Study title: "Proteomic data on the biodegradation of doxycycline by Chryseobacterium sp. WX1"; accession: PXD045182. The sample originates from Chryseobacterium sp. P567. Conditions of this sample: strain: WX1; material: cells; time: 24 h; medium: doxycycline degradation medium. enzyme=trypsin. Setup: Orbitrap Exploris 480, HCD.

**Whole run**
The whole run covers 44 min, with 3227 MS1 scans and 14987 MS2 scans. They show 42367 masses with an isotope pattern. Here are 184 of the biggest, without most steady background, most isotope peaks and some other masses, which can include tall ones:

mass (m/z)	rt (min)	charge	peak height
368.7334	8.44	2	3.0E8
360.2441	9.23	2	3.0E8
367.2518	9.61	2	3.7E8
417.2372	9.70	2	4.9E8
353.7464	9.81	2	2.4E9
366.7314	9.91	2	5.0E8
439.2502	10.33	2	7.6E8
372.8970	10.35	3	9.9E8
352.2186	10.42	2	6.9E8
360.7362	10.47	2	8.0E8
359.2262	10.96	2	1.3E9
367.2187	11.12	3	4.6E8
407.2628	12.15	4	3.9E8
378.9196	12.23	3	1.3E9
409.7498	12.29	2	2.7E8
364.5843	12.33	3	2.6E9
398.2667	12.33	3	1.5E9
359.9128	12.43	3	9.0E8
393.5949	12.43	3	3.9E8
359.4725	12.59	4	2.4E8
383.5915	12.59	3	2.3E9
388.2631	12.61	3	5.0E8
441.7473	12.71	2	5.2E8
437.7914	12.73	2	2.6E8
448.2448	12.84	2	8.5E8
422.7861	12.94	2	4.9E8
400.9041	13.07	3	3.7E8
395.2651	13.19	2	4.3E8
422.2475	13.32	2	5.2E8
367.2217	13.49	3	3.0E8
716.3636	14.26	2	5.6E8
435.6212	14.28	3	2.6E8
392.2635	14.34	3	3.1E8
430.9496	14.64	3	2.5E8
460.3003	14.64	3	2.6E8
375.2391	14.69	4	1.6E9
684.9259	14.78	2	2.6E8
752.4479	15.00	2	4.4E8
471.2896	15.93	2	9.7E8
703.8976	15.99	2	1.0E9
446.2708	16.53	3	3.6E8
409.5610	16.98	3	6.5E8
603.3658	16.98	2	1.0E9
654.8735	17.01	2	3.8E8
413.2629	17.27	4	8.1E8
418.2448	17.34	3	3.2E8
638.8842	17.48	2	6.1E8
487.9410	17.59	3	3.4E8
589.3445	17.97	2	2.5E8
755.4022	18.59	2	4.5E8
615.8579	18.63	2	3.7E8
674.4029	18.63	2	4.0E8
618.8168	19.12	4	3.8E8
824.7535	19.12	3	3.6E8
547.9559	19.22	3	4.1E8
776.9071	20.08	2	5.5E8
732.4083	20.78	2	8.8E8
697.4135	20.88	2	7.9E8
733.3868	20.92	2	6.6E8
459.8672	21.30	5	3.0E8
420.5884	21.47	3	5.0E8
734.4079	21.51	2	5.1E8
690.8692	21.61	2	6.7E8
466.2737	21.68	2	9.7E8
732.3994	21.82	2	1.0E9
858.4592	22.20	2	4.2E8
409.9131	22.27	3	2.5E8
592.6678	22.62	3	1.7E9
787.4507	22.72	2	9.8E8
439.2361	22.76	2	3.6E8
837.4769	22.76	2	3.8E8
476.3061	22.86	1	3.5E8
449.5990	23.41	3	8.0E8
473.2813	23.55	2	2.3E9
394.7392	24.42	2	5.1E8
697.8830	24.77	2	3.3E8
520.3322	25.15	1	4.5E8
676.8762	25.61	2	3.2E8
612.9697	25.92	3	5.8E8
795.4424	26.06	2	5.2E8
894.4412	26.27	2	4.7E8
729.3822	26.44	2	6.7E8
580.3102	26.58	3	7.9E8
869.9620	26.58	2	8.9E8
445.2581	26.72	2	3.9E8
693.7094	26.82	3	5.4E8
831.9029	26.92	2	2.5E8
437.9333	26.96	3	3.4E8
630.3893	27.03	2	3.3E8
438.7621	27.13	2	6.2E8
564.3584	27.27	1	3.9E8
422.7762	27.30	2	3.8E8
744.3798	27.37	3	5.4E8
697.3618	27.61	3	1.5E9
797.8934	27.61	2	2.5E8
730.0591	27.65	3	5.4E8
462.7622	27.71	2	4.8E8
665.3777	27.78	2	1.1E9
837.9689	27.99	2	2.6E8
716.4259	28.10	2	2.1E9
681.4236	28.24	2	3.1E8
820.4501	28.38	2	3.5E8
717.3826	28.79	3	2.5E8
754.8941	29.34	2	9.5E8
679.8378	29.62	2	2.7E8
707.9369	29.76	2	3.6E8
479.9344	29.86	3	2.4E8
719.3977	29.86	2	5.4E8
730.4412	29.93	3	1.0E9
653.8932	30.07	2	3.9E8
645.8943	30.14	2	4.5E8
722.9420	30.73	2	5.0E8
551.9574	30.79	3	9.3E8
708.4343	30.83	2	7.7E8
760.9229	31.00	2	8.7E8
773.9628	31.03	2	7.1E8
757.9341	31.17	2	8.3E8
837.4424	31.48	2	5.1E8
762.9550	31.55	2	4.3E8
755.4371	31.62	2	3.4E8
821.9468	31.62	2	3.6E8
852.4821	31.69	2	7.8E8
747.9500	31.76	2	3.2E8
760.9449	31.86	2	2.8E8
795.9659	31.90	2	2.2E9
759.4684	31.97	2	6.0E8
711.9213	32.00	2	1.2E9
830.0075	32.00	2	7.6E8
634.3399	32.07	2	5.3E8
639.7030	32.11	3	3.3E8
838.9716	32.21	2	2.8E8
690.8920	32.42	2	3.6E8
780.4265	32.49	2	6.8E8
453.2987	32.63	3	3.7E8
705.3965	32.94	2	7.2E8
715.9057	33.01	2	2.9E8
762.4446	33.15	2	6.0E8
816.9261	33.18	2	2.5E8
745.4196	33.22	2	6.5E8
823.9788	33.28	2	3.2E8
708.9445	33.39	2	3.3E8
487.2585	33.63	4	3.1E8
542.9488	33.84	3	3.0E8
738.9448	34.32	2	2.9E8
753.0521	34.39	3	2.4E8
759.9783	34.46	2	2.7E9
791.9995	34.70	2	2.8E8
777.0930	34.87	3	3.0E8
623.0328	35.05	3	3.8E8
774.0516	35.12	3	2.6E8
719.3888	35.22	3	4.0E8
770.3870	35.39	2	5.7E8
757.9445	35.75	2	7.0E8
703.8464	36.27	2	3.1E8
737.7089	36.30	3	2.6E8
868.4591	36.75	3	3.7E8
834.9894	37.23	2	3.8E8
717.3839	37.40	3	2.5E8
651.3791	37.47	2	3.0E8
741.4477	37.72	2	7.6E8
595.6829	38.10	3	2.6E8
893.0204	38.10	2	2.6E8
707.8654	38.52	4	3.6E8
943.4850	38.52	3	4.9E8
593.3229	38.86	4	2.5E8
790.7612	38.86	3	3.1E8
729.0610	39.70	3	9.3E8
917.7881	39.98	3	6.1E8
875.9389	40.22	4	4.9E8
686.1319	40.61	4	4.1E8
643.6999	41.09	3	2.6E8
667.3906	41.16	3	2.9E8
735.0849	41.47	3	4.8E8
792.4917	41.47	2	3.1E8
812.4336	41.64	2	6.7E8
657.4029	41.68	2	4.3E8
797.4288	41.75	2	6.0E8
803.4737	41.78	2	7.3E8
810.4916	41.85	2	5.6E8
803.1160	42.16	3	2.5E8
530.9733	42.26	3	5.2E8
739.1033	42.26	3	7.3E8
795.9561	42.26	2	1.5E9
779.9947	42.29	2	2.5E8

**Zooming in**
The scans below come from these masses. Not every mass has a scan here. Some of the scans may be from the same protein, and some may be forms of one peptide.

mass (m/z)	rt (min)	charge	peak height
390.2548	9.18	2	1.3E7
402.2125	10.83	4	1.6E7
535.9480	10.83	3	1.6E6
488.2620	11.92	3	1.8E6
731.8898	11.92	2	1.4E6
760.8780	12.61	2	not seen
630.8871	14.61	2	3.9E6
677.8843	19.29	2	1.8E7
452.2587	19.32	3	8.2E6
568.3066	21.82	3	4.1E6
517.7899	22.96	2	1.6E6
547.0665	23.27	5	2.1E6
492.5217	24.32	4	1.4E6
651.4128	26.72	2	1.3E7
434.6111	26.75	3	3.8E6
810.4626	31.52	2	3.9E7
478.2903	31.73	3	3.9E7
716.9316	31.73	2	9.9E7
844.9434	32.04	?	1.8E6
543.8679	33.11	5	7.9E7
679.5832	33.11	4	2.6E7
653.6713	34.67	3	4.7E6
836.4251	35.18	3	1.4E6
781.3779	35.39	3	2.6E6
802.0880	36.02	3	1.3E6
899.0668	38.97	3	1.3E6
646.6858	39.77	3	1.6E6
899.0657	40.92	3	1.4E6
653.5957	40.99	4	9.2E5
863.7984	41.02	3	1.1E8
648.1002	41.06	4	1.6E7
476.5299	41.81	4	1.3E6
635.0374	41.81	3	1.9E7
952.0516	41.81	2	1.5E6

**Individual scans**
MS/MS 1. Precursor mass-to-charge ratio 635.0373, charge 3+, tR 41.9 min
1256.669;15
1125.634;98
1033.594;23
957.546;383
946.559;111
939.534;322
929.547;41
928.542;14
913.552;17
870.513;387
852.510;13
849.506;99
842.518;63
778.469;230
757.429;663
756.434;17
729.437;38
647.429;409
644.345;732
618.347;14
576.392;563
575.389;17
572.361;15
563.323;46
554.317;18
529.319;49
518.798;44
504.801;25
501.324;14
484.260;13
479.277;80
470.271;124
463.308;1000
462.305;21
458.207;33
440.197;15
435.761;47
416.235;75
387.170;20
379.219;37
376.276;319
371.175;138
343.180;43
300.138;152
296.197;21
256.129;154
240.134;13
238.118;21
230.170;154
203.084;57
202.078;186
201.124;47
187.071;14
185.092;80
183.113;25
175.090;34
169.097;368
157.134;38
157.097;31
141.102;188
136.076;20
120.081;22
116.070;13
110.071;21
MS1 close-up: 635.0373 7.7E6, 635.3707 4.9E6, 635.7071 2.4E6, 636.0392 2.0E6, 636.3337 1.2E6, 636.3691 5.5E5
Fragment ions: y(1) (376.276), y(2) (463.308), y(3) (576.392), y(4) (647.429), y(5) (778.469), y(6) (849.506), y(7) (946.559), y(8) (1033.594), b(2) (416.235), b(3) (529.319), b(4) (644.345), b(5) (757.429), b(6) (870.513), b(7) (957.546), b(9) (1125.634), b(10) (1256.669), y(7)-H2O (928.542), b(6)-H2O (852.510), b(7)-H2O (939.534), a(3) (501.324), a(5) (729.437), a(6) (842.518), a(7) (929.547), internal-PA-CO (141.102), internal-SP-CO (157.097), internal-PA (169.097), internal-AM-CO (175.090), internal-LS-H2O (183.113), internal-SP (185.092), internal-LS (201.124), internal-AM (203.084), internal-SPA-H2O (238.118), internal-SPA (256.129), internal-PAM (300.138), internal-PAMA (371.175), internal-SPAM (387.170), internal-PAMAI (484.260), intact tag (230.170)
Leading candidate: [+229.1629]-GELDLLSPAMAISK[+229.1629]
Estimated confidence: high
Runners-up: none found
Protein: Acyl-CoA dehydrogenase (EU348_21935, A0A411DTL8, Chryseobacterium indologenes)

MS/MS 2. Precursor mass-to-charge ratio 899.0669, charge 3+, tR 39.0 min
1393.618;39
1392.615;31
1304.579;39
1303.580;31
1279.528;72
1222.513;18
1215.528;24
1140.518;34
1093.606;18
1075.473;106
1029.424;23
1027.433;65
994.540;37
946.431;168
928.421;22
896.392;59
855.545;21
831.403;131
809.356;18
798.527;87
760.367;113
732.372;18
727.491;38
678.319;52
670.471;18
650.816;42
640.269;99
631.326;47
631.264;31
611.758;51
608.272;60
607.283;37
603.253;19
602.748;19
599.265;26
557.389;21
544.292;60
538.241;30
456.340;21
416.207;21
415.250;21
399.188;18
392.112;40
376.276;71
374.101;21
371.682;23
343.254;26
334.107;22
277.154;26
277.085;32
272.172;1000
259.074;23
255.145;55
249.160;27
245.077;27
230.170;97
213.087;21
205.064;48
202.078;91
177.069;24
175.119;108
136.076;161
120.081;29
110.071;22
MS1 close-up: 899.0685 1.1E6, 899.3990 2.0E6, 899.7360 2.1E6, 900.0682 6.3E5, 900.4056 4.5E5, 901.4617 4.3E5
Fragment ions: y(1) (175.119), y(2) (272.172), y(5) (607.283), y(6) (678.319), y(7) (809.356), y(8) (896.392), y(9) (1027.433), y(10) (1140.518), y(11) (1303.580), b(2) (415.250), b(3) (544.292), b(4) (631.326), b(5) (760.367), b(6) (831.403), b(7) (946.431), b(8) (1075.473), b(9) (1222.513), b(10) (1279.528), b(11) (1392.615), y(2)-NH3 (255.145), b(7)-H2O (928.421), b(10)-CH4SO (1215.528), a(5) (732.372), internal-M[+15.9949]G-CO (177.069), internal-M[+15.9949]G (205.064), internal-DP (213.087), internal-DE (245.077), internal-LY-CO (249.160), internal-EM[+15.9949]-H2O (259.074), internal-EM[+15.9949] (277.085), internal-LY (277.154), internal-EM[+15.9949]G (334.107), internal-DEM[+15.9949]-H2O (374.101), internal-DEM[+15.9949] (392.112), imm Y (136.076), intact tag (230.170), y(11) iso1 (1304.579), b(11) iso1 (1393.618)
Leading candidate: [+229.1629]-GQESEADEM[+15.9949]GLYLMSMAGYDPR
Estimated confidence: high
Runners-up: none found
Protein: M48 family peptidase (EU348_13420, A0A411DP76, Chryseobacterium indologenes)

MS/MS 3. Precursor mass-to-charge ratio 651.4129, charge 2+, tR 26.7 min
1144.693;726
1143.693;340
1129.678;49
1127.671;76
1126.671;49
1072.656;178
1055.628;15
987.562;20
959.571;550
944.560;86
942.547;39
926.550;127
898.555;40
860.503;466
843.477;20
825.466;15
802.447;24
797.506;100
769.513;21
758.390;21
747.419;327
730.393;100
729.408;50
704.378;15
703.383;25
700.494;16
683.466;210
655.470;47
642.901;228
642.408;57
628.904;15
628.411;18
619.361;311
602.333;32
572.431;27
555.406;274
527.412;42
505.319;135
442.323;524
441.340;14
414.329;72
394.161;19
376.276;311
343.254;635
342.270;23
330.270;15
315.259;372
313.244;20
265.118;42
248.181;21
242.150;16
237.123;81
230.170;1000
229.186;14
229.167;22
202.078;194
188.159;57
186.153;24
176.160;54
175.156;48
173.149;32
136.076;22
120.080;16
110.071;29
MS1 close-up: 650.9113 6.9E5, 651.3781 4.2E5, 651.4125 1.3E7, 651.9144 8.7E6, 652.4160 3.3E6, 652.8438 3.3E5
Fragment ions: y(1) (376.276), y(2) (505.319), y(3) (619.361), y(4) (747.419), y(5) (860.503), y(6) (959.571), b(1) (343.254), b(2) (442.323), b(3) (555.406), b(4) (683.466), b(5) (797.506), b(6) (926.550), y(3)-NH3 (602.333), y(4)-H2O (729.408), y(4)-NH3 (730.393), y(5)-NH3 (843.477), y(6)-NH3 (942.547), a(1) (315.259), a(2) (414.329), a(3) (527.412), a(4) (655.470), a(5) (769.513), a(6) (898.555), precursor-H2O(2+) (642.408), precursor-NH3(2+) (642.901), internal-LQ (242.150), intact tag (230.170)
Leading candidate: [+229.1629]-IVLQNEK[+229.1629]
Estimated confidence: high
Runners-up: none found
Protein: Uncharacterized protein (EU348_09010, A0A411DLR5, Chryseobacterium indologenes)

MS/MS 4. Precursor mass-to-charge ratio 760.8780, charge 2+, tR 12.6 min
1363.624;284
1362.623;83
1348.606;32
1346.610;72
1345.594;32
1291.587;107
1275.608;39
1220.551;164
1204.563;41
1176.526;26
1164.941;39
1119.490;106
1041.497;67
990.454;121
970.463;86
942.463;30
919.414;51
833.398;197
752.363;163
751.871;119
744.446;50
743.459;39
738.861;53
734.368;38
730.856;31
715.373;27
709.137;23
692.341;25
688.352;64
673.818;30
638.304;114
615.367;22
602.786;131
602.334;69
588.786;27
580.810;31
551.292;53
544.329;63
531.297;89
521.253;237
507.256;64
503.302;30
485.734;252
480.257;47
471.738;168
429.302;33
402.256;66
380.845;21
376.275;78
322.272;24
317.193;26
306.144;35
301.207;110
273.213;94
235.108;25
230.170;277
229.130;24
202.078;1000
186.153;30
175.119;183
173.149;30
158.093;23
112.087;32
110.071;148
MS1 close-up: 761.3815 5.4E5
Fragment ions: y(1) (175.119), y(3) (317.193), y(4) (480.257), y(5) (551.292), y(6) (688.352), y(8) (919.414), y(9) (990.454), y(10) (1119.490), y(11) (1220.551), b(1) (301.207), b(2) (402.256), b(3) (531.297), b(4) (602.334), b(6) (833.398), b(7) (970.463), b(7)(2+) (485.734), b(8) (1041.497), b(8)(2+) (521.253), b(9) (1204.563), b(9)(2+) (602.786), b(10) (1275.608), b(10)(2+) (638.304), b(11)(2+) (673.818), y(1)-NH3 (158.093), y(2)-NH3 (229.130), a(1) (273.213), a(3) (503.302), a(7) (942.463), precursor-H2O(2+) (751.871), precursor-NH3(2+) (752.363), internal-AY (235.108), internal-AYA (306.144), imm H (110.071), imm R-NH3 (112.087), intact tag (230.170)
Leading candidate: [+229.1629]-ATEAC[+57.0215]AHAYAAR
Estimated confidence: high
Runners-up: none found
Protein: 3-hydroxy-3-methylglutaryl coenzyme A reductase (EU348_06450, A0A411DKI6, Chryseobacterium indologenes)

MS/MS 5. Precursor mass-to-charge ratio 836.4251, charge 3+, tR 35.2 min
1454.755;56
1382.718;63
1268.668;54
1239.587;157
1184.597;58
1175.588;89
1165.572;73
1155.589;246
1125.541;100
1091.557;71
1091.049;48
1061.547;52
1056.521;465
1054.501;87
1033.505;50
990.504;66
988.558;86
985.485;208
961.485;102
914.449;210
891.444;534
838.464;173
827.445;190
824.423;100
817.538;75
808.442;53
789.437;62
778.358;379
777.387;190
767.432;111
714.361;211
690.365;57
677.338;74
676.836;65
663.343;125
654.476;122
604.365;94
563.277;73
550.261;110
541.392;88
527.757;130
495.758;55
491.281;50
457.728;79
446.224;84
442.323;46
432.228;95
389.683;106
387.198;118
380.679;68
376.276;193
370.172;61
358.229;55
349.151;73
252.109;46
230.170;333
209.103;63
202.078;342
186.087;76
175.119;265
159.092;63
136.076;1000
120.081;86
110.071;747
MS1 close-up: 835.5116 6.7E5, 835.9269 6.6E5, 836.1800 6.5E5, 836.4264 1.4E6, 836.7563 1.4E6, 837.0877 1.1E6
Fragment ions: y(1) (175.119), y(3) (387.198), y(4) (550.261), y(6) (777.387), y(7) (914.449), y(7)(2+) (457.728), y(8) (985.485), y(9) (1056.521), y(10) (1155.589), y(11) (1268.668), y(12) (1382.718), b(1) (358.229), b(5) (778.358), b(6) (891.444), b(7) (1054.501), b(8) (1125.541), b(9) (1239.587), y(3)-NH3 (370.172), b(5)-CH4SO (714.361), b(6)-CH4SO (827.445), b(7)-CH4SO (990.504), b(8)-CH4SO (1061.547), b(9)-CH4SO (1175.588), internal-AN (186.087), internal-AH (209.103), internal-HN (252.109), internal-YAN (349.151), imm H (110.071), imm Y (136.076), intact tag (230.170)
Leading candidate: [+229.1629]-QM[+15.9949]GTDIYANLVAAHNLYPDR
Estimated confidence: high
Runners-up: none found
Protein: Type III pantothenate kinase (coaX, A0A411DRJ1, Chryseobacterium indologenes) (or a close relative)

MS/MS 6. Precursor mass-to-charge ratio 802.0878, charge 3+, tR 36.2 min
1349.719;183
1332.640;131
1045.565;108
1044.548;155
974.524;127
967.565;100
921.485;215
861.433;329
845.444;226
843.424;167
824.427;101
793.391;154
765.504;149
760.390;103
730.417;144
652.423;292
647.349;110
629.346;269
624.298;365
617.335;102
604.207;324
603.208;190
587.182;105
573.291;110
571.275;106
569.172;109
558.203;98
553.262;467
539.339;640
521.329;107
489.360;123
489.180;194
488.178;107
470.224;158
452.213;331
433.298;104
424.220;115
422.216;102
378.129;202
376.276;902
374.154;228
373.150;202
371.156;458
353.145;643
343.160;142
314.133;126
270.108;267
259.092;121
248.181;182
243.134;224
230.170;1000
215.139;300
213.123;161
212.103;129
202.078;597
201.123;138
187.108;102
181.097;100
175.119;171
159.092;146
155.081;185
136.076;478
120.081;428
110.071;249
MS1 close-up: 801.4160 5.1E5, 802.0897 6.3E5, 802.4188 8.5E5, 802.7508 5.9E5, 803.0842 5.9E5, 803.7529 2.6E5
Fragment ions: y(1) (175.119), y(5) (617.335), y(6) (730.417), y(7) (845.444), y(9) (1045.565), y(12) (1332.640), b(7)-NH3 (843.424), intact tag (230.170)
Leading candidate: [+229.1629]-AGVGNMTIVDGDTVDITNINR
Estimated confidence: fairly high
Runners-up: none found
Protein: tRNA threonylcarbamoyladenosine dehydratase (EU348_13605, A0A411DP68, Chryseobacterium indologenes)

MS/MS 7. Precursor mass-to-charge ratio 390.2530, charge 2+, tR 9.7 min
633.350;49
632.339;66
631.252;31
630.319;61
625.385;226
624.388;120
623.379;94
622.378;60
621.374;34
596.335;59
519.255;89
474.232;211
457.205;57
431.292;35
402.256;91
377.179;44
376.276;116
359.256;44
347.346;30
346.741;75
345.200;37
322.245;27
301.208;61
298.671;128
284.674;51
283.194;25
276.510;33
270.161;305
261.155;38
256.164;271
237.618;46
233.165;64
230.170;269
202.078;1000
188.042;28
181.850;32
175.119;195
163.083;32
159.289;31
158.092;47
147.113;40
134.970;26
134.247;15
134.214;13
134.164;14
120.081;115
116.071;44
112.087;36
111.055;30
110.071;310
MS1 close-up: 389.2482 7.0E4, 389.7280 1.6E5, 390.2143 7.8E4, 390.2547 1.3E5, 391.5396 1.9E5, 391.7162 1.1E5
Fragment ions: none
Leading candidate: not identified

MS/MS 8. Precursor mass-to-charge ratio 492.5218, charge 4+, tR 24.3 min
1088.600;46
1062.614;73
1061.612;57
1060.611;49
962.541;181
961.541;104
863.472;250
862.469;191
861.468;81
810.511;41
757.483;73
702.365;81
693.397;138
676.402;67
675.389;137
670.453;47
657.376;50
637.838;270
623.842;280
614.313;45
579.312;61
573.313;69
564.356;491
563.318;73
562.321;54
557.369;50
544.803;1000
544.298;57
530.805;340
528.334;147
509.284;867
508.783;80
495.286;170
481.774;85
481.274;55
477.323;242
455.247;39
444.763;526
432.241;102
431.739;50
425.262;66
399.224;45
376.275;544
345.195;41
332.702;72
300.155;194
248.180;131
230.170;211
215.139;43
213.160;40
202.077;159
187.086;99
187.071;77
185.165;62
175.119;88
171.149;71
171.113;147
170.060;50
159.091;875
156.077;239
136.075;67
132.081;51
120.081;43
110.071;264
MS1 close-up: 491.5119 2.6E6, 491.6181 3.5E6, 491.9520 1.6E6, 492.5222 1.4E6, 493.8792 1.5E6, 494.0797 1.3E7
Fragment ions: y(1) (376.275), y(2) (477.323), y(3) (564.356), y(4) (693.397), b(1) (345.195), b(4)(2+) (444.763), b(5)(2+) (509.284), b(6) (1088.600), b(6)(2+) (544.803), b(7)(2+) (637.838), b(8)(2+) (702.365), y(4)-H2O (675.389), y(5)-H2O (861.468), internal-AD (187.071), imm W (159.091), intact tag (230.170)
Leading candidate: [+229.1629]-DK[+229.1629]ADEAWESTK[+229.1629]
Estimated confidence: high
Runners-up: none found
Protein: Uncharacterized protein (EU348_11585, A0A411DN42, Chryseobacterium indologenes)

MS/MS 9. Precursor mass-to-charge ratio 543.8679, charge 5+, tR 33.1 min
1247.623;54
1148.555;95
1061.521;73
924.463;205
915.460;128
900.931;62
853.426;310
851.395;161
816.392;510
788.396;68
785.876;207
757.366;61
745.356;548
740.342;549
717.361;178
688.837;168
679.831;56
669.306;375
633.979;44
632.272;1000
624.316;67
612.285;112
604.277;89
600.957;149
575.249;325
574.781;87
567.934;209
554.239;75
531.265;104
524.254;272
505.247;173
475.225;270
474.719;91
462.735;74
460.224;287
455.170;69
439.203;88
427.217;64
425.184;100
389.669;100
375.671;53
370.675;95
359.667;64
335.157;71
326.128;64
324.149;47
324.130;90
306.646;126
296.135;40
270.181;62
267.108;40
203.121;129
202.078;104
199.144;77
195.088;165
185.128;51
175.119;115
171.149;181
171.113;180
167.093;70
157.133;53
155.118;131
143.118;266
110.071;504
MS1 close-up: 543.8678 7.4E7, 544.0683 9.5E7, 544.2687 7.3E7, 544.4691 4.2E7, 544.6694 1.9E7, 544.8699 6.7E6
Fragment ions: y(1) (175.119), y(4) (475.225), y(5) (612.285), y(5)(2+) (306.646), y(6) (669.306), y(6)(2+) (335.157), y(7) (740.342), y(7)(2+) (370.675), y(8) (853.426), y(8)(2+) (427.217), y(9) (924.463), y(9)(2+) (462.735), y(10) (1061.521), y(10)(2+) (531.265), y(11) (1148.555), y(11)(2+) (574.781), y(12) (1247.623), y(12)(2+) (624.316), y(13)(2+) (688.837), y(14)(2+) (757.366), y(14)(3+) (505.247), y(15)(2+) (785.876), y(15)(3+) (524.254), y(16)(2+) (851.395), y(16)(3+) (567.934), y(17)(2+) (900.931), y(17)(3+) (600.957), y(18)(3+) (633.979), b(2) (460.224), b(3) (575.249), b(4) (632.272), b(5) (745.356), b(6) (816.392), b(7) (915.460), y(13)-H2O(2+) (679.831), a(4) (604.277), a(5) (717.361), a(6) (788.396), internal-GL-CO (143.118), internal-LA-CO (157.133), internal-GH-CO (167.093), internal-GL (171.113), internal-VV-CO (171.149), internal-LA (185.128), internal-GH (195.088), internal-VV (199.144), internal-HE (267.108), internal-AVV (270.181), internal-SHA (296.135), internal-GHE (324.130), internal-MGH (326.128), internal-MGHE (455.170), imm H (110.071)
Leading candidate: [+229.1629]-N[+0.9840]DN[+0.9840]GLAVVMGHEVSHALAGHGNER
Estimated confidence: high
Runners-up: none found
Protein: a variant or close relative of M48 family peptidase (EU348_13420, A0A411DP76, Chryseobacterium indologenes)

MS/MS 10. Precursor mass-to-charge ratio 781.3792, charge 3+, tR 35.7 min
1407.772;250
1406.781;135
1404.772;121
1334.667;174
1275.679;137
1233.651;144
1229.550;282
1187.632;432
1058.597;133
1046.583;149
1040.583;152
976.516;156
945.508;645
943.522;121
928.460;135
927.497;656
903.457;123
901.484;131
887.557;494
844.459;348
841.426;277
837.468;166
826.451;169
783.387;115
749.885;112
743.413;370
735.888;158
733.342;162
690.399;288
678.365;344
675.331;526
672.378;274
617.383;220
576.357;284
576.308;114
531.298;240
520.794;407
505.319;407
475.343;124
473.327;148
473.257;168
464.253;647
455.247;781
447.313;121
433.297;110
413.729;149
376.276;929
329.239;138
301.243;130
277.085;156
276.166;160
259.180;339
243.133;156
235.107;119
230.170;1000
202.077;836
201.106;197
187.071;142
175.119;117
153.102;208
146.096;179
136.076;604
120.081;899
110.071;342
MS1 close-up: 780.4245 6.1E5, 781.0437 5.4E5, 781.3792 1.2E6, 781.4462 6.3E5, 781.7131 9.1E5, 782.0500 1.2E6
Fragment ions: y(1) (376.276), y(2) (505.319), y(3) (576.357), y(4) (690.399), y(5) (837.468), b(3) (531.298), b(4) (678.365), b(5) (841.426), b(6) (928.460), b(9) (1229.550), imm F (120.081), imm Y (136.076), intact tag (230.170)
Leading candidate: [+229.1629]-TAEFYSGEDFEFNAEK[+229.1629]
Estimated confidence: high
Runners-up: none found
Protein: VWA domain-containing protein (EU348_14485, A0A411DU82, Chryseobacterium indologenes)

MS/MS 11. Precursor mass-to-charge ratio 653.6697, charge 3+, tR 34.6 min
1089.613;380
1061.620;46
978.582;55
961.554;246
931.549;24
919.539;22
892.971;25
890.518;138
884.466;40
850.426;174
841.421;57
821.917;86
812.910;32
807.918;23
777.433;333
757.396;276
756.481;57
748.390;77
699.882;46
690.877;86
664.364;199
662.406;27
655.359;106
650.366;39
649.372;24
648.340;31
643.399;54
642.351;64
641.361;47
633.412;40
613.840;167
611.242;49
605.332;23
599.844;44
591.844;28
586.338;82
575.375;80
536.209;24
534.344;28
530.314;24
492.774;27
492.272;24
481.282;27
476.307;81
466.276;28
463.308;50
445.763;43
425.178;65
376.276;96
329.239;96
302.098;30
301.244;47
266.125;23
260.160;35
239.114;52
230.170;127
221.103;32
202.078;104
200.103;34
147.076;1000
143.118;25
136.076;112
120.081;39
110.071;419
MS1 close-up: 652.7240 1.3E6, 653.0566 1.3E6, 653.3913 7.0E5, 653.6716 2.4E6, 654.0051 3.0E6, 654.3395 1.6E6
Fragment ions: y(1) (147.076), y(2) (260.160), b(1) (329.239), b(2) (476.307), b(3) (575.375), b(4) (662.406), b(5) (777.433), b(6) (890.518), b(7) (961.554), b(8) (1089.613), b(9)(2+) (613.840), b(10)(2+) (664.364), b(11)(2+) (699.882), b(12)(2+) (757.396), b(13)(2+) (821.917), b(14)(2+) (850.426), b(9)-NH3(2+) (605.332), b(10)-H2O(2+) (655.359), b(11)-H2O(2+) (690.877), b(12)-H2O(2+) (748.390), b(13)-H2O(2+) (812.910), b(14)-H2O(2+) (841.421), a(1) (301.244), a(8) (1061.620), internal-AQ (200.103), internal-HT-H2O (221.103), internal-HT (239.114), internal-QH (266.125), internal-DEG (302.098), internal-HTAD (425.178), imm H (110.071), imm F (120.081), intact tag (230.170)
Leading candidate: [+229.1629]-VFVSDLAQHTADEGIQ
Estimated confidence: high
Runners-up: none found
Protein: Acyl-CoA dehydrogenase (EU348_21935, A0A411DTL8, Chryseobacterium indologenes)

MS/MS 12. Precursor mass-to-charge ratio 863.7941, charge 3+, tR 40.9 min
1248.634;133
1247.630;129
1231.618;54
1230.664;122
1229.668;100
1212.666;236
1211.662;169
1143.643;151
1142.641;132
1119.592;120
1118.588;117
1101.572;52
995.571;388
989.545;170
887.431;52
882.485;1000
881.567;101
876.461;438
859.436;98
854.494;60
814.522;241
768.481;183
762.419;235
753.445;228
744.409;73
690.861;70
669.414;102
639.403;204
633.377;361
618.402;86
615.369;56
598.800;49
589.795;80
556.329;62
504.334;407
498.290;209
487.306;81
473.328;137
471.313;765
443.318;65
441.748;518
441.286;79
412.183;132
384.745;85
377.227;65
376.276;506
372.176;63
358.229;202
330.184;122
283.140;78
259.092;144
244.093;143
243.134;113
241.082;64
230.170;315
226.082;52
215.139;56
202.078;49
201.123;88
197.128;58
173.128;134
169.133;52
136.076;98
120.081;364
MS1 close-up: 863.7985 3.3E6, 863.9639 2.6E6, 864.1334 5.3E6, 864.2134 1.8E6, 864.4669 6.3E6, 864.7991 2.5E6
Fragment ions: y(1) (376.276), y(2) (504.334), y(3) (633.377), y(4) (762.419), y(5) (876.461), y(6) (989.545), y(7) (1118.588), y(8) (1247.630), b(1) (358.229), b(2) (471.313), b(4) (639.403), b(5) (753.445), b(6) (882.485), b(7) (995.571), b(8) (1142.641), b(9) (1229.668), y(2)-NH3 (487.306), y(3)-H2O (615.369), y(4)-H2O (744.409), y(5)-NH3 (859.436), y(7)-NH3 (1101.572), b(9)-H2O (1211.662), a(2) (443.318), a(6) (854.494), internal-SI-CO (173.128), internal-SI (201.123), internal-EI-CO (215.139), internal-NE-H2O (226.082), internal-EE-H2O (241.082), internal-EI (243.134), internal-NE (244.093), internal-EE (259.092), internal-PAN (283.140), internal-IEE (372.176), internal-PANE (412.183), imm F (120.081), intact tag (230.170), y(7) iso1 (1119.592), b(8) iso1 (1143.643), b(9)-H2O iso1 (1212.666), b(9) iso1 (1230.664), y(8) iso1 (1248.634)
Leading candidate: [+229.1629]-QIPANEIFSIEELNEEQK[+229.1629]
Estimated confidence: high
Runners-up: none found
Protein: Acyl-CoA dehydrogenase (EU348_21935, A0A411DTL8, Chryseobacterium indologenes)

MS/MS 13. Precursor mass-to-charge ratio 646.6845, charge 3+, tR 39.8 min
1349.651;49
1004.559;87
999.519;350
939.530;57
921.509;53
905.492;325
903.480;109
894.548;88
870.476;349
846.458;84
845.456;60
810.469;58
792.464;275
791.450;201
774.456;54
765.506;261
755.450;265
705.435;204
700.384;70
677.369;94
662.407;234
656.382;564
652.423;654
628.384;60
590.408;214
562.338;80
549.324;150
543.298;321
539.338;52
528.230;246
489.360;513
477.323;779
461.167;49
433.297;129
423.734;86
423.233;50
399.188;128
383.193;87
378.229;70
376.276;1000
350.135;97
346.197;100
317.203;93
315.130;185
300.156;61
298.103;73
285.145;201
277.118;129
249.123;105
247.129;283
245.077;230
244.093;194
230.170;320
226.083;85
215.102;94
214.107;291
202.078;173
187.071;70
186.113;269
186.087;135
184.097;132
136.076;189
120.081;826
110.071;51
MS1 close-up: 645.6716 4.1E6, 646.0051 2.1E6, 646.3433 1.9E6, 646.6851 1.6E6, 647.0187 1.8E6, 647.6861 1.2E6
Fragment ions: y(1) (376.276), y(2) (477.323), y(3) (590.408), y(4) (705.435), y(5) (792.464), y(6) (939.530), b(1) (317.203), b(3) (543.298), b(4) (656.382), b(5) (755.450), b(6) (870.476), b(7) (999.519), y(5)-H2O (774.456), a(4) (628.384), internal-VD (215.102), internal-DE (245.077), internal-EF-CO (249.123), internal-EF (277.118), internal-FSD (350.135), imm F (120.081), intact tag (230.170)
Leading candidate: [+229.1629]-SPELVDEFSDITK[+229.1629]
Estimated confidence: high
Runners-up: none found
Protein: 30S ribosomal protein S6 (EU348_17200, A0A411DR11, Chryseobacterium indologenes)

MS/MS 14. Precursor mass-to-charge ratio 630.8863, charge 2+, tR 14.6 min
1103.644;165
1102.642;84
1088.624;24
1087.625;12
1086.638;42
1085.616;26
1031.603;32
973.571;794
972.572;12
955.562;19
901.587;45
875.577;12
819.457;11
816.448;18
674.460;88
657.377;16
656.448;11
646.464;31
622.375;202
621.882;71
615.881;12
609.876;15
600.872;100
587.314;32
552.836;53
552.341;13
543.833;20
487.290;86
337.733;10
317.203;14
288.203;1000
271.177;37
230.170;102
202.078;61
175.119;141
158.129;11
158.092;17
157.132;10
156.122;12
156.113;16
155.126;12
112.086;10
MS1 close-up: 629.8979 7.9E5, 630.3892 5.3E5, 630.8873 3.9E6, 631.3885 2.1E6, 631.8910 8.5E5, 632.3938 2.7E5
Fragment ions: y(1) (175.119), y(2) (288.203), y(5) (587.314), b(1) (317.203), b(2) (674.460), b(5) (973.571), b(5)(2+) (487.290), b(6)(2+) (543.833), y(1)-NH3 (158.092), y(2)-NH3 (271.177), b(2)-H2O (656.448), b(5)-H2O (955.562), a(2) (646.464), precursor-H2O(2+) (621.882), precursor-NH3(2+) (622.375), internal-K[+229.1629]PSD (657.377), imm R-NH3 (112.086), intact tag (230.170)
Leading candidate: [+229.1629]-SK[+229.1629]PSDLR
Estimated confidence: low
Runners-up: none found
Protein: Cupin (AOB46_14645, A0A0N1KRU2, Chryseobacterium indologenes), if the peptide is right

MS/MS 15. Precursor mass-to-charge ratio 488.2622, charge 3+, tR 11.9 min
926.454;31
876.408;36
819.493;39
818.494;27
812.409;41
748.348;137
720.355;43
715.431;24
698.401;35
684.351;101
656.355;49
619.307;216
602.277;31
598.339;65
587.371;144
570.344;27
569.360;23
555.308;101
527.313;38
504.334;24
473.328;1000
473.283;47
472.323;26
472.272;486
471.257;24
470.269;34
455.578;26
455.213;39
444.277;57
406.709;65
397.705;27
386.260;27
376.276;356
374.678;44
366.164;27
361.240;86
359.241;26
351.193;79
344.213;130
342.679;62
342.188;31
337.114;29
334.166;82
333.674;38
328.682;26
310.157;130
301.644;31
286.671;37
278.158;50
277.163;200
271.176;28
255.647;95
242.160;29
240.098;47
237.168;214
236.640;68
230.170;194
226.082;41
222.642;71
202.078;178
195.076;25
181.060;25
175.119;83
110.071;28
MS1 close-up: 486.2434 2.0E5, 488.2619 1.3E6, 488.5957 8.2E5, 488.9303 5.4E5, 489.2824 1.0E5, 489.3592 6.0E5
Fragment ions: y(1) (376.276), y(2) (473.328), y(2)(2+) (237.168), y(3) (587.371), y(4) (715.431), b(1) (344.213), b(2) (472.272), b(3) (619.307), b(4) (748.348), b(5) (876.408), y(3)-H2O (569.360), y(3)-NH3 (570.344), y(4)-NH3 (698.401), b(3)-CH4SO (555.308), b(3)-NH3 (602.277), b(4)-CH4SO (684.351), b(5)-CH4SO (812.409), b(6)-CH4SO (926.454), a(2) (444.277), a(4) (720.355), intact tag (230.170)
Leading candidate: [+229.1629]-NQM[+15.9949]EQNPK[+229.1629]
Estimated confidence: high
Runners-up: none found
Protein: ABC transporter permease (EU348_20240, A0A411DSS9, Chryseobacterium indologenes)

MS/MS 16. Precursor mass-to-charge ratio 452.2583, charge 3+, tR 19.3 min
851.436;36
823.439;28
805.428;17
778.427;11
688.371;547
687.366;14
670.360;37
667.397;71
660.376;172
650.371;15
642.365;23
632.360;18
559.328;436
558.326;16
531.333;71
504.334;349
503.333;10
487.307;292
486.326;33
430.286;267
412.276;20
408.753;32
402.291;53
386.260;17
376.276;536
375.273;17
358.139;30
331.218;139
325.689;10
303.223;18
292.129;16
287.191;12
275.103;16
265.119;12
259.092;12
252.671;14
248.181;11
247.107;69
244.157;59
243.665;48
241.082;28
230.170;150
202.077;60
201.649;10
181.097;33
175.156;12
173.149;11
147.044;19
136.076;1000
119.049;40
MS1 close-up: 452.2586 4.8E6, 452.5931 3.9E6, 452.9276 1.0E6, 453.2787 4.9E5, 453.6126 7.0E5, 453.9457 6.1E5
Fragment ions: y(1) (376.276), y(2) (504.334), y(2)(2+) (252.671), y(3) (667.397), b(1) (331.218), b(2) (430.286), b(3) (559.328), b(4) (688.371), b(5) (851.436), y(2)-H2O (486.326), y(2)-NH3 (487.307), y(2)-NH3(2+) (244.157), y(3)-NH3 (650.371), y(3)-NH3(2+) (325.689), y(4)-H2O (778.427), b(2)-H2O (412.276), b(4)-H2O (670.360), a(1) (303.223), a(2) (402.291), a(3) (531.333), a(4) (660.376), a(5) (823.439), internal-EE-H2O (241.082), internal-EE (259.092), internal-YQ (292.129), imm Y (136.076), intact tag (230.170)
Leading candidate: [+229.1629]-TVEEYQK[+229.1629]
Estimated confidence: high
Runners-up: none found
Protein: Coproporphyrinogen-III oxidase (hemN, A0A411DM26, Chryseobacterium indologenes)

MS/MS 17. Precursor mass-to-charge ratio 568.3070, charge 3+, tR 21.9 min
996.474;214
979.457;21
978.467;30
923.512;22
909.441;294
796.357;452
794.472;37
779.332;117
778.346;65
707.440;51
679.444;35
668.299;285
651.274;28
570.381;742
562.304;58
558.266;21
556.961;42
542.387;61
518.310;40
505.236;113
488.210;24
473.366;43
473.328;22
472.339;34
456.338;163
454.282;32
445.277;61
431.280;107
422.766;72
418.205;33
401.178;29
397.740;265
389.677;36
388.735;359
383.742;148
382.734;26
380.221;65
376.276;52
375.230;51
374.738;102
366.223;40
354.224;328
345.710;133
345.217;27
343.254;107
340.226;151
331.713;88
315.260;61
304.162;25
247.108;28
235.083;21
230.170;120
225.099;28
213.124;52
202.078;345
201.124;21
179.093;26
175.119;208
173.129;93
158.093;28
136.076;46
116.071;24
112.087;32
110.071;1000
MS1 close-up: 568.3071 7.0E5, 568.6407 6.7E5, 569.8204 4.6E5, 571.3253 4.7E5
Fragment ions: y(1) (175.119), y(2) (304.162), y(3) (418.205), y(4) (505.236), y(5) (668.299), y(6) (796.357), y(7) (909.441), y(8) (996.474), b(1) (343.254), b(2) (456.338), b(3) (570.381), b(4) (707.440), b(4)(2+) (354.224), b(5) (794.472), b(5)(2+) (397.740), b(6)(2+) (454.282), b(7)(2+) (518.310), y(1)-NH3 (158.093), y(3)-NH3 (401.178), y(4)-NH3 (488.210), y(5)-NH3 (651.274), y(6)-H2O (778.346), y(6)-NH3 (779.332), y(6)-H2O(2+) (389.677), y(8)-H2O (978.467), y(9)-H2O(2+) (558.266), b(4)-H2O(2+) (345.217), b(4)-NH3(2+) (345.710), b(5)-H2O(2+) (388.735), b(6)-H2O(2+) (445.277), a(1) (315.260), a(3) (542.387), a(4) (679.444), precursor-H2O(3+) (562.304), internal-SI-CO (173.129), internal-SI (201.124), internal-HS (225.099), imm H (110.071), imm R-NH3 (112.087), imm Y (136.076), intact tag (230.170)
Leading candidate: [+229.1629]-ILNHSIQYSNER
Estimated confidence: high
Runners-up: none found
Protein: Acyl-CoA dehydrogenase (EU348_21935, A0A411DTL8, Chryseobacterium indologenes)

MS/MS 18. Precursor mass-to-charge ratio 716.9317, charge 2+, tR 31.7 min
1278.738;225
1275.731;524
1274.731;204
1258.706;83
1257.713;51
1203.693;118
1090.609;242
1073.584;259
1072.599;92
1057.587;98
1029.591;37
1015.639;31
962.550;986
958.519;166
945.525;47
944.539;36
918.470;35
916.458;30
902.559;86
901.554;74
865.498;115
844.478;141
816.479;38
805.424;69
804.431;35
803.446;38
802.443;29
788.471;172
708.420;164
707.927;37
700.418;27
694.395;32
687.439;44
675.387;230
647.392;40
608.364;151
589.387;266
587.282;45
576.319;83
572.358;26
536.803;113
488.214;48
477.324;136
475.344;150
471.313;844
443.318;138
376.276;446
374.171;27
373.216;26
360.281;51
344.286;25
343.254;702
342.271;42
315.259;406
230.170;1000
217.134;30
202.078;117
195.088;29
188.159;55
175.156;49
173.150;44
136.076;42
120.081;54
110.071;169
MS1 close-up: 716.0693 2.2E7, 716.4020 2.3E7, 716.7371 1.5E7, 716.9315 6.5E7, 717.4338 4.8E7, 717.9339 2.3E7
Fragment ions: y(1) (376.276), y(2) (475.344), y(3) (589.387), y(5) (865.498), y(6) (962.550), y(7) (1090.609), b(1) (343.254), b(2) (471.313), b(5) (844.478), b(6) (958.519), b(7) (1057.587), y(3)-NH3 (572.358), y(4)-H2O (700.418), y(6)-H2O (944.539), y(6)-NH3 (945.525), y(7)-H2O (1072.599), y(7)-NH3 (1073.584), y(7)-H2O(2+) (536.803), a(1) (315.259), a(2) (443.318), a(5) (816.479), a(7) (1029.591), precursor-H2O(2+) (707.927), precursor-NH3(2+) (708.420), internal-PFE (374.171), internal-PFEN (488.214), internal-PFENV (587.282), imm F (120.081), intact tag (230.170)
Leading candidate: [+229.1629]-IQPFENVK[+229.1629]
Estimated confidence: high
Runners-up: none found
Protein: Coproporphyrinogen-III oxidase (hemN, A0A411DM26, Chryseobacterium indologenes)

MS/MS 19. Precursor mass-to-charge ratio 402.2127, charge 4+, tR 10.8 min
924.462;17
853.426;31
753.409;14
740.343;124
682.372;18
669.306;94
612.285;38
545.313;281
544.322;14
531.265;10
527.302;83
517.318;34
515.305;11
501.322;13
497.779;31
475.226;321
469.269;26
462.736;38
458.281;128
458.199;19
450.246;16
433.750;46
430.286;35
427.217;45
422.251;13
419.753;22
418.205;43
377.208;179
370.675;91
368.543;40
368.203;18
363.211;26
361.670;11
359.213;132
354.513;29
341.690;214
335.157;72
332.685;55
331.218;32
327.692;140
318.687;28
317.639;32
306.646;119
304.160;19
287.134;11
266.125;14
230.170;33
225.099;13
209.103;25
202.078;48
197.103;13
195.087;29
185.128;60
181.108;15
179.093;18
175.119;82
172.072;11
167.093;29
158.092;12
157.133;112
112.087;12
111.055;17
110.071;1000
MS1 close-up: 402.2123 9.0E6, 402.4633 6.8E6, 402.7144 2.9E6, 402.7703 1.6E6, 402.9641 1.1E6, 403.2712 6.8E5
Relative to scan 9, this peptide measures about 1109.48 Da lighter. Recurring here: that scan's y(6)(2+), y(7), y(7)(2+), y(8), y(8)(2+), y(9), y(9)(2+) and y(10)(2+).
Fragment ions: y(1) (175.119), y(2) (304.160), y(3) (418.205), y(4) (475.226), y(5) (612.285), y(5)(2+) (306.646), y(6) (669.306), y(6)(2+) (335.157), y(7) (740.343), y(7)(2+) (370.675), y(8) (853.426), y(8)(2+) (427.217), y(9) (924.462), y(9)(2+) (462.736), y(10)(2+) (531.265), y(10)(3+) (354.513), b(1) (359.213), b(2) (458.281), b(3) (545.313), b(4) (682.372), b(4)(2+) (341.690), b(5) (753.409), b(5)(2+) (377.208), b(6)(2+) (433.750), b(7)(2+) (469.269), b(8)(2+) (497.779), y(1)-NH3 (158.092), y(2)-NH3 (287.134), y(4)-NH3 (458.199), y(7)-H2O(2+) (361.670), b(3)-H2O (527.302), b(4)-H2O(2+) (332.685), b(5)-H2O(2+) (368.203), a(1) (331.218), a(2) (430.286), a(3) (517.318), internal-AL-CO (157.133), internal-GH-CO (167.093), internal-GN (172.072), internal-HA-CO (181.108), internal-AL (185.128), internal-GH (195.087), internal-SH-CO (197.103), internal-HA (209.103), internal-SH (225.099), internal-AGH (266.125), imm H (110.071), imm R-NH3 (112.087), intact tag (230.170)
Leading candidate: [+229.1629]-EVSHALAGHGNER
Estimated confidence: high
Runners-up: none found
Protein: M48 family peptidase (EU348_13420, A0A411DP76, Chryseobacterium indologenes)

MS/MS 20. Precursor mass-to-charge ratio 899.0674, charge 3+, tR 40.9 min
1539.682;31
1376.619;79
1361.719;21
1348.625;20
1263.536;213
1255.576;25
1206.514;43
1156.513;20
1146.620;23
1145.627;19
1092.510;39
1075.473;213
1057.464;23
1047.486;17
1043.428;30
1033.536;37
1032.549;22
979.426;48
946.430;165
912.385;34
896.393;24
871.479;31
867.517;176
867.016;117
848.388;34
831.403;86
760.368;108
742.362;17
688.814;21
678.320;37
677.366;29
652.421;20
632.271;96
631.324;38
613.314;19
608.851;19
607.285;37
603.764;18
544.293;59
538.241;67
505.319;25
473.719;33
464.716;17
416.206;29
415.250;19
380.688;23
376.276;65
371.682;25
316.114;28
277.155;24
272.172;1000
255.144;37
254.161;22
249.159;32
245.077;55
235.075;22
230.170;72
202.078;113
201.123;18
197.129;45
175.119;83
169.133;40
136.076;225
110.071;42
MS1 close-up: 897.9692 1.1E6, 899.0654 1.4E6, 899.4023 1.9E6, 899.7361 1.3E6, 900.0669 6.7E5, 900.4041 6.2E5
The same precursor as scan 2, but 2 min later. A modification may sit on another residue here, which would move the fragments between the two sites. Recurring here: that scan's b(6), b(7), b(8), y(1), y(2), y(5), y(6) and y(8).
Fragment ions: y(1) (175.119), y(2) (272.172), y(5) (607.285), y(6) (678.320), y(8) (896.393), y(9) (1043.428), y(10) (1156.513), b(2) (415.250), b(3) (544.293), b(4) (631.324), b(5) (760.368), b(6) (831.403), b(7) (946.430), b(8) (1075.473), b(9) (1206.514), b(10) (1263.536), b(11) (1376.619), b(12) (1539.682), y(2)-H2O (254.161), y(2)-NH3 (255.144), y(9)-CH4SO (979.426), y(10)-CH4SO (1092.510), y(11)-CH4SO (1255.576), b(4)-H2O (613.314), b(5)-H2O (742.362), b(8)-H2O (1057.464), a(8) (1047.486), a(11) (1348.625), internal-M[+15.9949]S (235.075), internal-DE (245.077), internal-LY-CO (249.159), internal-LY (277.155), internal-EAD (316.114), imm Y (136.076), intact tag (230.170)
Leading candidate: [+229.1629]-GQESEADEMGLYLM[+15.9949]SMAGYDPR
Estimated confidence: low
Runners-up: [+229.1629]-GQESEADEMGLYLMSM[+15.9949]AGYDPR [low]
Localization is not certain.
Protein: M48 family peptidase (EU348_13420, A0A411DP76, Chryseobacterium indologenes)

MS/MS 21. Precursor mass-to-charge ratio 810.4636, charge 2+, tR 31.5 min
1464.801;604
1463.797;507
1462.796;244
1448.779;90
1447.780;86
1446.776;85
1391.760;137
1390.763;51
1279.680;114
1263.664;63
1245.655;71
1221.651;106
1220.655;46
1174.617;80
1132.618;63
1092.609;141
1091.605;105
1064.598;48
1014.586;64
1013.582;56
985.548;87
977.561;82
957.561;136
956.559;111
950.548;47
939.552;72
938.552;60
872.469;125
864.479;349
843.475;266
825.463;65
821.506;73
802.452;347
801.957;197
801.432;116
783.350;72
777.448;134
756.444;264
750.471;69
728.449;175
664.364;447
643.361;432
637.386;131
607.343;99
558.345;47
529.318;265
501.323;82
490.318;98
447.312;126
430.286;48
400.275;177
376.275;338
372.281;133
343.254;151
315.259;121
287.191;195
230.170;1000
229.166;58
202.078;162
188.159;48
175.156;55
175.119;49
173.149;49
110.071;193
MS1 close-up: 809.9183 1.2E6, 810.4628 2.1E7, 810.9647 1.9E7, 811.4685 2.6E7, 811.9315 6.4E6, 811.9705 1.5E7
Fragment ions: y(1) (376.275), y(2) (447.312), y(3) (607.343), y(4) (664.364), y(5) (777.448), y(6) (864.479), y(7) (977.561), y(8) (1091.605), y(9) (1220.655), b(1) (287.191), b(2) (400.275), b(3) (529.318), b(4) (643.361), b(5) (756.444), b(6) (843.475), b(7) (956.559), b(8) (1013.582), y(2)-NH3 (430.286), b(6)-H2O (825.463), b(7)-H2O (938.552), a(2) (372.281), a(3) (501.323), a(5) (728.449), intact tag (230.170), b(8) iso1 (1014.586), y(8) iso1 (1092.609)
Leading candidate: [+229.1629]-GLENISIGC[+57.0215]AK[+229.1629]
Estimated confidence: high
Runners-up: none found
Protein: DUF72 domain-containing protein (EG352_10510, A0AAD1DVR9, Chryseobacterium indologenes)

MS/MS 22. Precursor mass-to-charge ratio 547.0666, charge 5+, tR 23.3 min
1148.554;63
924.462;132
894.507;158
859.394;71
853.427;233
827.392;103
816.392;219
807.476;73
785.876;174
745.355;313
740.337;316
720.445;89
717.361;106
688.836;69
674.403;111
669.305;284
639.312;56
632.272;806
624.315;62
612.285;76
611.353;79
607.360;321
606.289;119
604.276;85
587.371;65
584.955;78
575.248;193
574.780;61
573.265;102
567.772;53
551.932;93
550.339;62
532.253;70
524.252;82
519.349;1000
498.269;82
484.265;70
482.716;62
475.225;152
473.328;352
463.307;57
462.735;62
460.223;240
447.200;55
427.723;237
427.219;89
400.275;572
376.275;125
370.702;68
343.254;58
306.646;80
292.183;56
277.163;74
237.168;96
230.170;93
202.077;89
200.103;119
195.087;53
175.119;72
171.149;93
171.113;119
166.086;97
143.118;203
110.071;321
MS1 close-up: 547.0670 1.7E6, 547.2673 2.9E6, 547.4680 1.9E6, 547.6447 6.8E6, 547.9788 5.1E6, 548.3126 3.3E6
Against scan 19, the neutral mass is about 1125.47 Da heavier. Recurring here: scan 19's y(5), y(5)(2+), y(6), y(7), y(8), y(8)(2+), y(9) and y(9)(2+).
Fragment ions: y(1) (175.119), y(4) (475.225), y(5) (612.285), y(5)(2+) (306.646), y(6) (669.305), y(7) (740.337), y(8) (853.427), y(8)(2+) (427.219), y(9) (924.462), y(9)(2+) (462.735), y(11) (1148.554), y(11)(2+) (574.780), y(12)(2+) (624.315), y(13)(2+) (688.836), y(15)(2+) (785.876), y(15)(3+) (524.252), y(16)(2+) (859.394), y(16)(3+) (573.265), y(17)(3+) (606.289), y(18)(3+) (639.312), b(2) (460.223), b(3) (575.248), b(4) (632.272), b(5) (745.355), b(6) (816.392), y(16)-CH4SO(2+) (827.392), a(4) (604.276), a(5) (717.361), internal-GL-CO (143.118), internal-GL (171.113), internal-GH (195.087), imm H (110.071), intact tag (230.170)
Leading candidate: [+229.1629]-DDN[+0.9840]GLAVVM[+15.9949]GHEVSHALAGHGNER
Estimated confidence: high
Runners-up: none found
Protein: M48 family peptidase (EU348_13420, A0A411DP76, Chryseobacterium indologenes)

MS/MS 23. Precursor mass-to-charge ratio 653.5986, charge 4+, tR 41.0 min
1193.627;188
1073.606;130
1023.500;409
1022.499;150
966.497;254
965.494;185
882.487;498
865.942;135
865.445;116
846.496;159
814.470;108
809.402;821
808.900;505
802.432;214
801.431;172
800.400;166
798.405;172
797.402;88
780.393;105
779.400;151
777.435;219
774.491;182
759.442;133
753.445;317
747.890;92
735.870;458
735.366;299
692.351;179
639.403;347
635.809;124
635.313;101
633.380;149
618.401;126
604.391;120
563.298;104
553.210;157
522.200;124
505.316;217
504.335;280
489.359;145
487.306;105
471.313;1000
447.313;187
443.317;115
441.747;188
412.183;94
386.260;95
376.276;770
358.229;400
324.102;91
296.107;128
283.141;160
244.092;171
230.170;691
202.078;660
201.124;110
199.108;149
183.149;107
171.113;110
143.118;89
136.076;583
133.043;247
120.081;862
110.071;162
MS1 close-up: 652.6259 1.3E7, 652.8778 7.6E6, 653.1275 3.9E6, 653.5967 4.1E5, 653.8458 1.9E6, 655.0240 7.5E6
Compared with scan 12, this peptide measures about 22.00 Da heavier. The peaks in common include that scan's b(1), b(2), b(4), b(5), b(6), y(1), y(2) and y(3).
Fragment ions: y(1) (376.276), y(2) (504.335), y(3) (633.380), y(8)(2+) (635.313), y(10)(2+) (735.366), y(11)(2+) (808.900), y(12)(2+) (865.445), y(15)(2+) (1022.499), b(1) (358.229), b(2) (471.313), b(4) (639.403), b(5) (753.445), b(6) (882.487), y(2)-NH3 (487.306), a(2) (443.317), internal-PAN (283.141), internal-PANE (412.183), imm F (120.081), intact tag (230.170), y(10)(2+) iso1 (735.870), y(11)(2+) iso1 (809.402), y(12)(2+) iso1 (865.942)
Leading candidate: [+229.1629]-QIPANEIFSIEELNEEQK[+229.1629] and a sodium ion in place of a proton (+21.982 Da), position not fixed by the fragments
Estimated confidence: fairly high
Runners-up: none found
Protein: Acyl-CoA dehydrogenase (EU348_21935, A0A411DTL8, Chryseobacterium indologenes)

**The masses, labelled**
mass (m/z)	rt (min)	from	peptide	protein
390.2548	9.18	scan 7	unknown	-
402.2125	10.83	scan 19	[+229.1629]-EVSHALAGHGNER	M48 family peptidase (A0A411DP76)
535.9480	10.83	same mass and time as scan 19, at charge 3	[+229.1629]-EVSHALAGHGNER	M48 family peptidase (A0A411DP76)
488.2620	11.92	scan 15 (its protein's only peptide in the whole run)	[+229.1629]-NQM[+15.9949]EQNPK[+229.1629]	ABC transporter permease (A0A411DSS9) (rests on one peptide)
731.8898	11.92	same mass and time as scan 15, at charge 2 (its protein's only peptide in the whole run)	[+229.1629]-NQM[+15.9949]EQNPK[+229.1629]	ABC transporter permease (A0A411DSS9) (rests on one peptide)
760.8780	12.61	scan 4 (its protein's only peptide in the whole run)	[+229.1629]-ATEAC[+57.0215]AHAYAAR	3-hydroxy-3-methylglutaryl coenzyme A reductase (A0A411DKI6) (rests on one peptide)
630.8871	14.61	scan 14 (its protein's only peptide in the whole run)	[+229.1629]-SK[+229.1629]PSDLR (uncertain)	Cupin (A0A0N1KRU2), if the peptide is right (rests on one peptide)
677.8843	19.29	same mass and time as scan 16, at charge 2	[+229.1629]-TVEEYQK[+229.1629]	hemN
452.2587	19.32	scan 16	[+229.1629]-TVEEYQK[+229.1629]	hemN
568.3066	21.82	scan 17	[+229.1629]-ILNHSIQYSNER	Acyl-CoA dehydrogenase (A0A411DTL8)
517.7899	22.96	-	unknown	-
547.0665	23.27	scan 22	[+229.1629]-DDN[+0.9840]GLAVVM[+15.9949]GHEVSHALAGHGNER	M48 family peptidase (A0A411DP76)
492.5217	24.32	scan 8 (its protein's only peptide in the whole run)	[+229.1629]-DK[+229.1629]ADEAWESTK[+229.1629]	Uncharacterized protein (A0A411DN42) (rests on one peptide)
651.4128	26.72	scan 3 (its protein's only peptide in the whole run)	[+229.1629]-IVLQNEK[+229.1629]	Uncharacterized protein (A0A411DLR5) (rests on one peptide)
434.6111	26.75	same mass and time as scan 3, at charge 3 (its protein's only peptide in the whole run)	[+229.1629]-IVLQNEK[+229.1629]	Uncharacterized protein (A0A411DLR5) (rests on one peptide)
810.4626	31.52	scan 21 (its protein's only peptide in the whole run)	[+229.1629]-GLENISIGC[+57.0215]AK[+229.1629]	DUF72 domain-containing protein (A0AAD1DVR9) (rests on one peptide)
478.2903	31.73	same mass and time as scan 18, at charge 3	[+229.1629]-IQPFENVK[+229.1629]	hemN
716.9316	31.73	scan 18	[+229.1629]-IQPFENVK[+229.1629]	hemN
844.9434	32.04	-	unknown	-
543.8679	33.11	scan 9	[+229.1629]-N[+0.9840]DN[+0.9840]GLAVVMGHEVSHALAGHGNER	a variant or close relative of M48 family peptidase (A0A411DP76)
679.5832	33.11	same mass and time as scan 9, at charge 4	[+229.1629]-N[+0.9840]DN[+0.9840]GLAVVMGHEVSHALAGHGNER	a variant or close relative of M48 family peptidase (A0A411DP76)
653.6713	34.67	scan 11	[+229.1629]-VFVSDLAQHTADEGIQ	Acyl-CoA dehydrogenase (A0A411DTL8)
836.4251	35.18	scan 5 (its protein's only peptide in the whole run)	[+229.1629]-QM[+15.9949]GTDIYANLVAAHNLYPDR	coaX (or a close relative) (rests on one peptide)
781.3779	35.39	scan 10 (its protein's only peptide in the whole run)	[+229.1629]-TAEFYSGEDFEFNAEK[+229.1629]	VWA domain-containing protein (A0A411DU82) (rests on one peptide)
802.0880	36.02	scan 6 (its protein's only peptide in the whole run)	[+229.1629]-AGVGNMTIVDGDTVDITNINR	tRNA threonylcarbamoyladenosine dehydratase (A0A411DP68) (rests on one peptide)
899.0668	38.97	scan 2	[+229.1629]-GQESEADEM[+15.9949]GLYLMSMAGYDPR	M48 family peptidase (A0A411DP76)
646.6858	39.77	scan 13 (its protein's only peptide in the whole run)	[+229.1629]-SPELVDEFSDITK[+229.1629]	30S ribosomal protein S6 (A0A411DR11) (rests on one peptide)
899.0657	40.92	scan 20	[+229.1629]-GQESEADEMGLYLM[+15.9949]SMAGYDPR (site uncertain)	M48 family peptidase (A0A411DP76)
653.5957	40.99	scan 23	[+229.1629]-QIPANEIFSIEELNEEQK[+229.1629] and a sodium ion in place of a proton (+21.982 Da), position not fixed by the fragments	Acyl-CoA dehydrogenase (A0A411DTL8)
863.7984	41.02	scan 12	[+229.1629]-QIPANEIFSIEELNEEQK[+229.1629]	Acyl-CoA dehydrogenase (A0A411DTL8)
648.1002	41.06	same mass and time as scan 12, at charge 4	[+229.1629]-QIPANEIFSIEELNEEQK[+229.1629]	Acyl-CoA dehydrogenase (A0A411DTL8)
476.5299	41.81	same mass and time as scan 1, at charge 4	[+229.1629]-GELDLLSPAMAISK[+229.1629]	Acyl-CoA dehydrogenase (A0A411DTL8)
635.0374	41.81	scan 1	[+229.1629]-GELDLLSPAMAISK[+229.1629]	Acyl-CoA dehydrogenase (A0A411DTL8)
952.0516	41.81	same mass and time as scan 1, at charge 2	[+229.1629]-GELDLLSPAMAISK[+229.1629]	Acyl-CoA dehydrogenase (A0A411DTL8)

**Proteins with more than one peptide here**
- Scans 1, 11, 12, 17 and 23: 4 peptides of Acyl-CoA dehydrogenase (EU348_21935, A0A411DTL8, Chryseobacterium indologenes). These scans cover residues 13-30, 281-292, 364-379 and 427-440 of its 591 residues.
- Scans 2, 9, 19, 20 and 22: 4 peptides of M48 family peptidase (EU348_13420, A0A411DP76, Chryseobacterium indologenes) or of its close relatives.
- Scans 16 and 18: 2 peptides of Coproporphyrinogen-III oxidase (hemN, A0A411DM26, Chryseobacterium indologenes). These scans cover residues 184-191 and 342-348 of its 452 residues.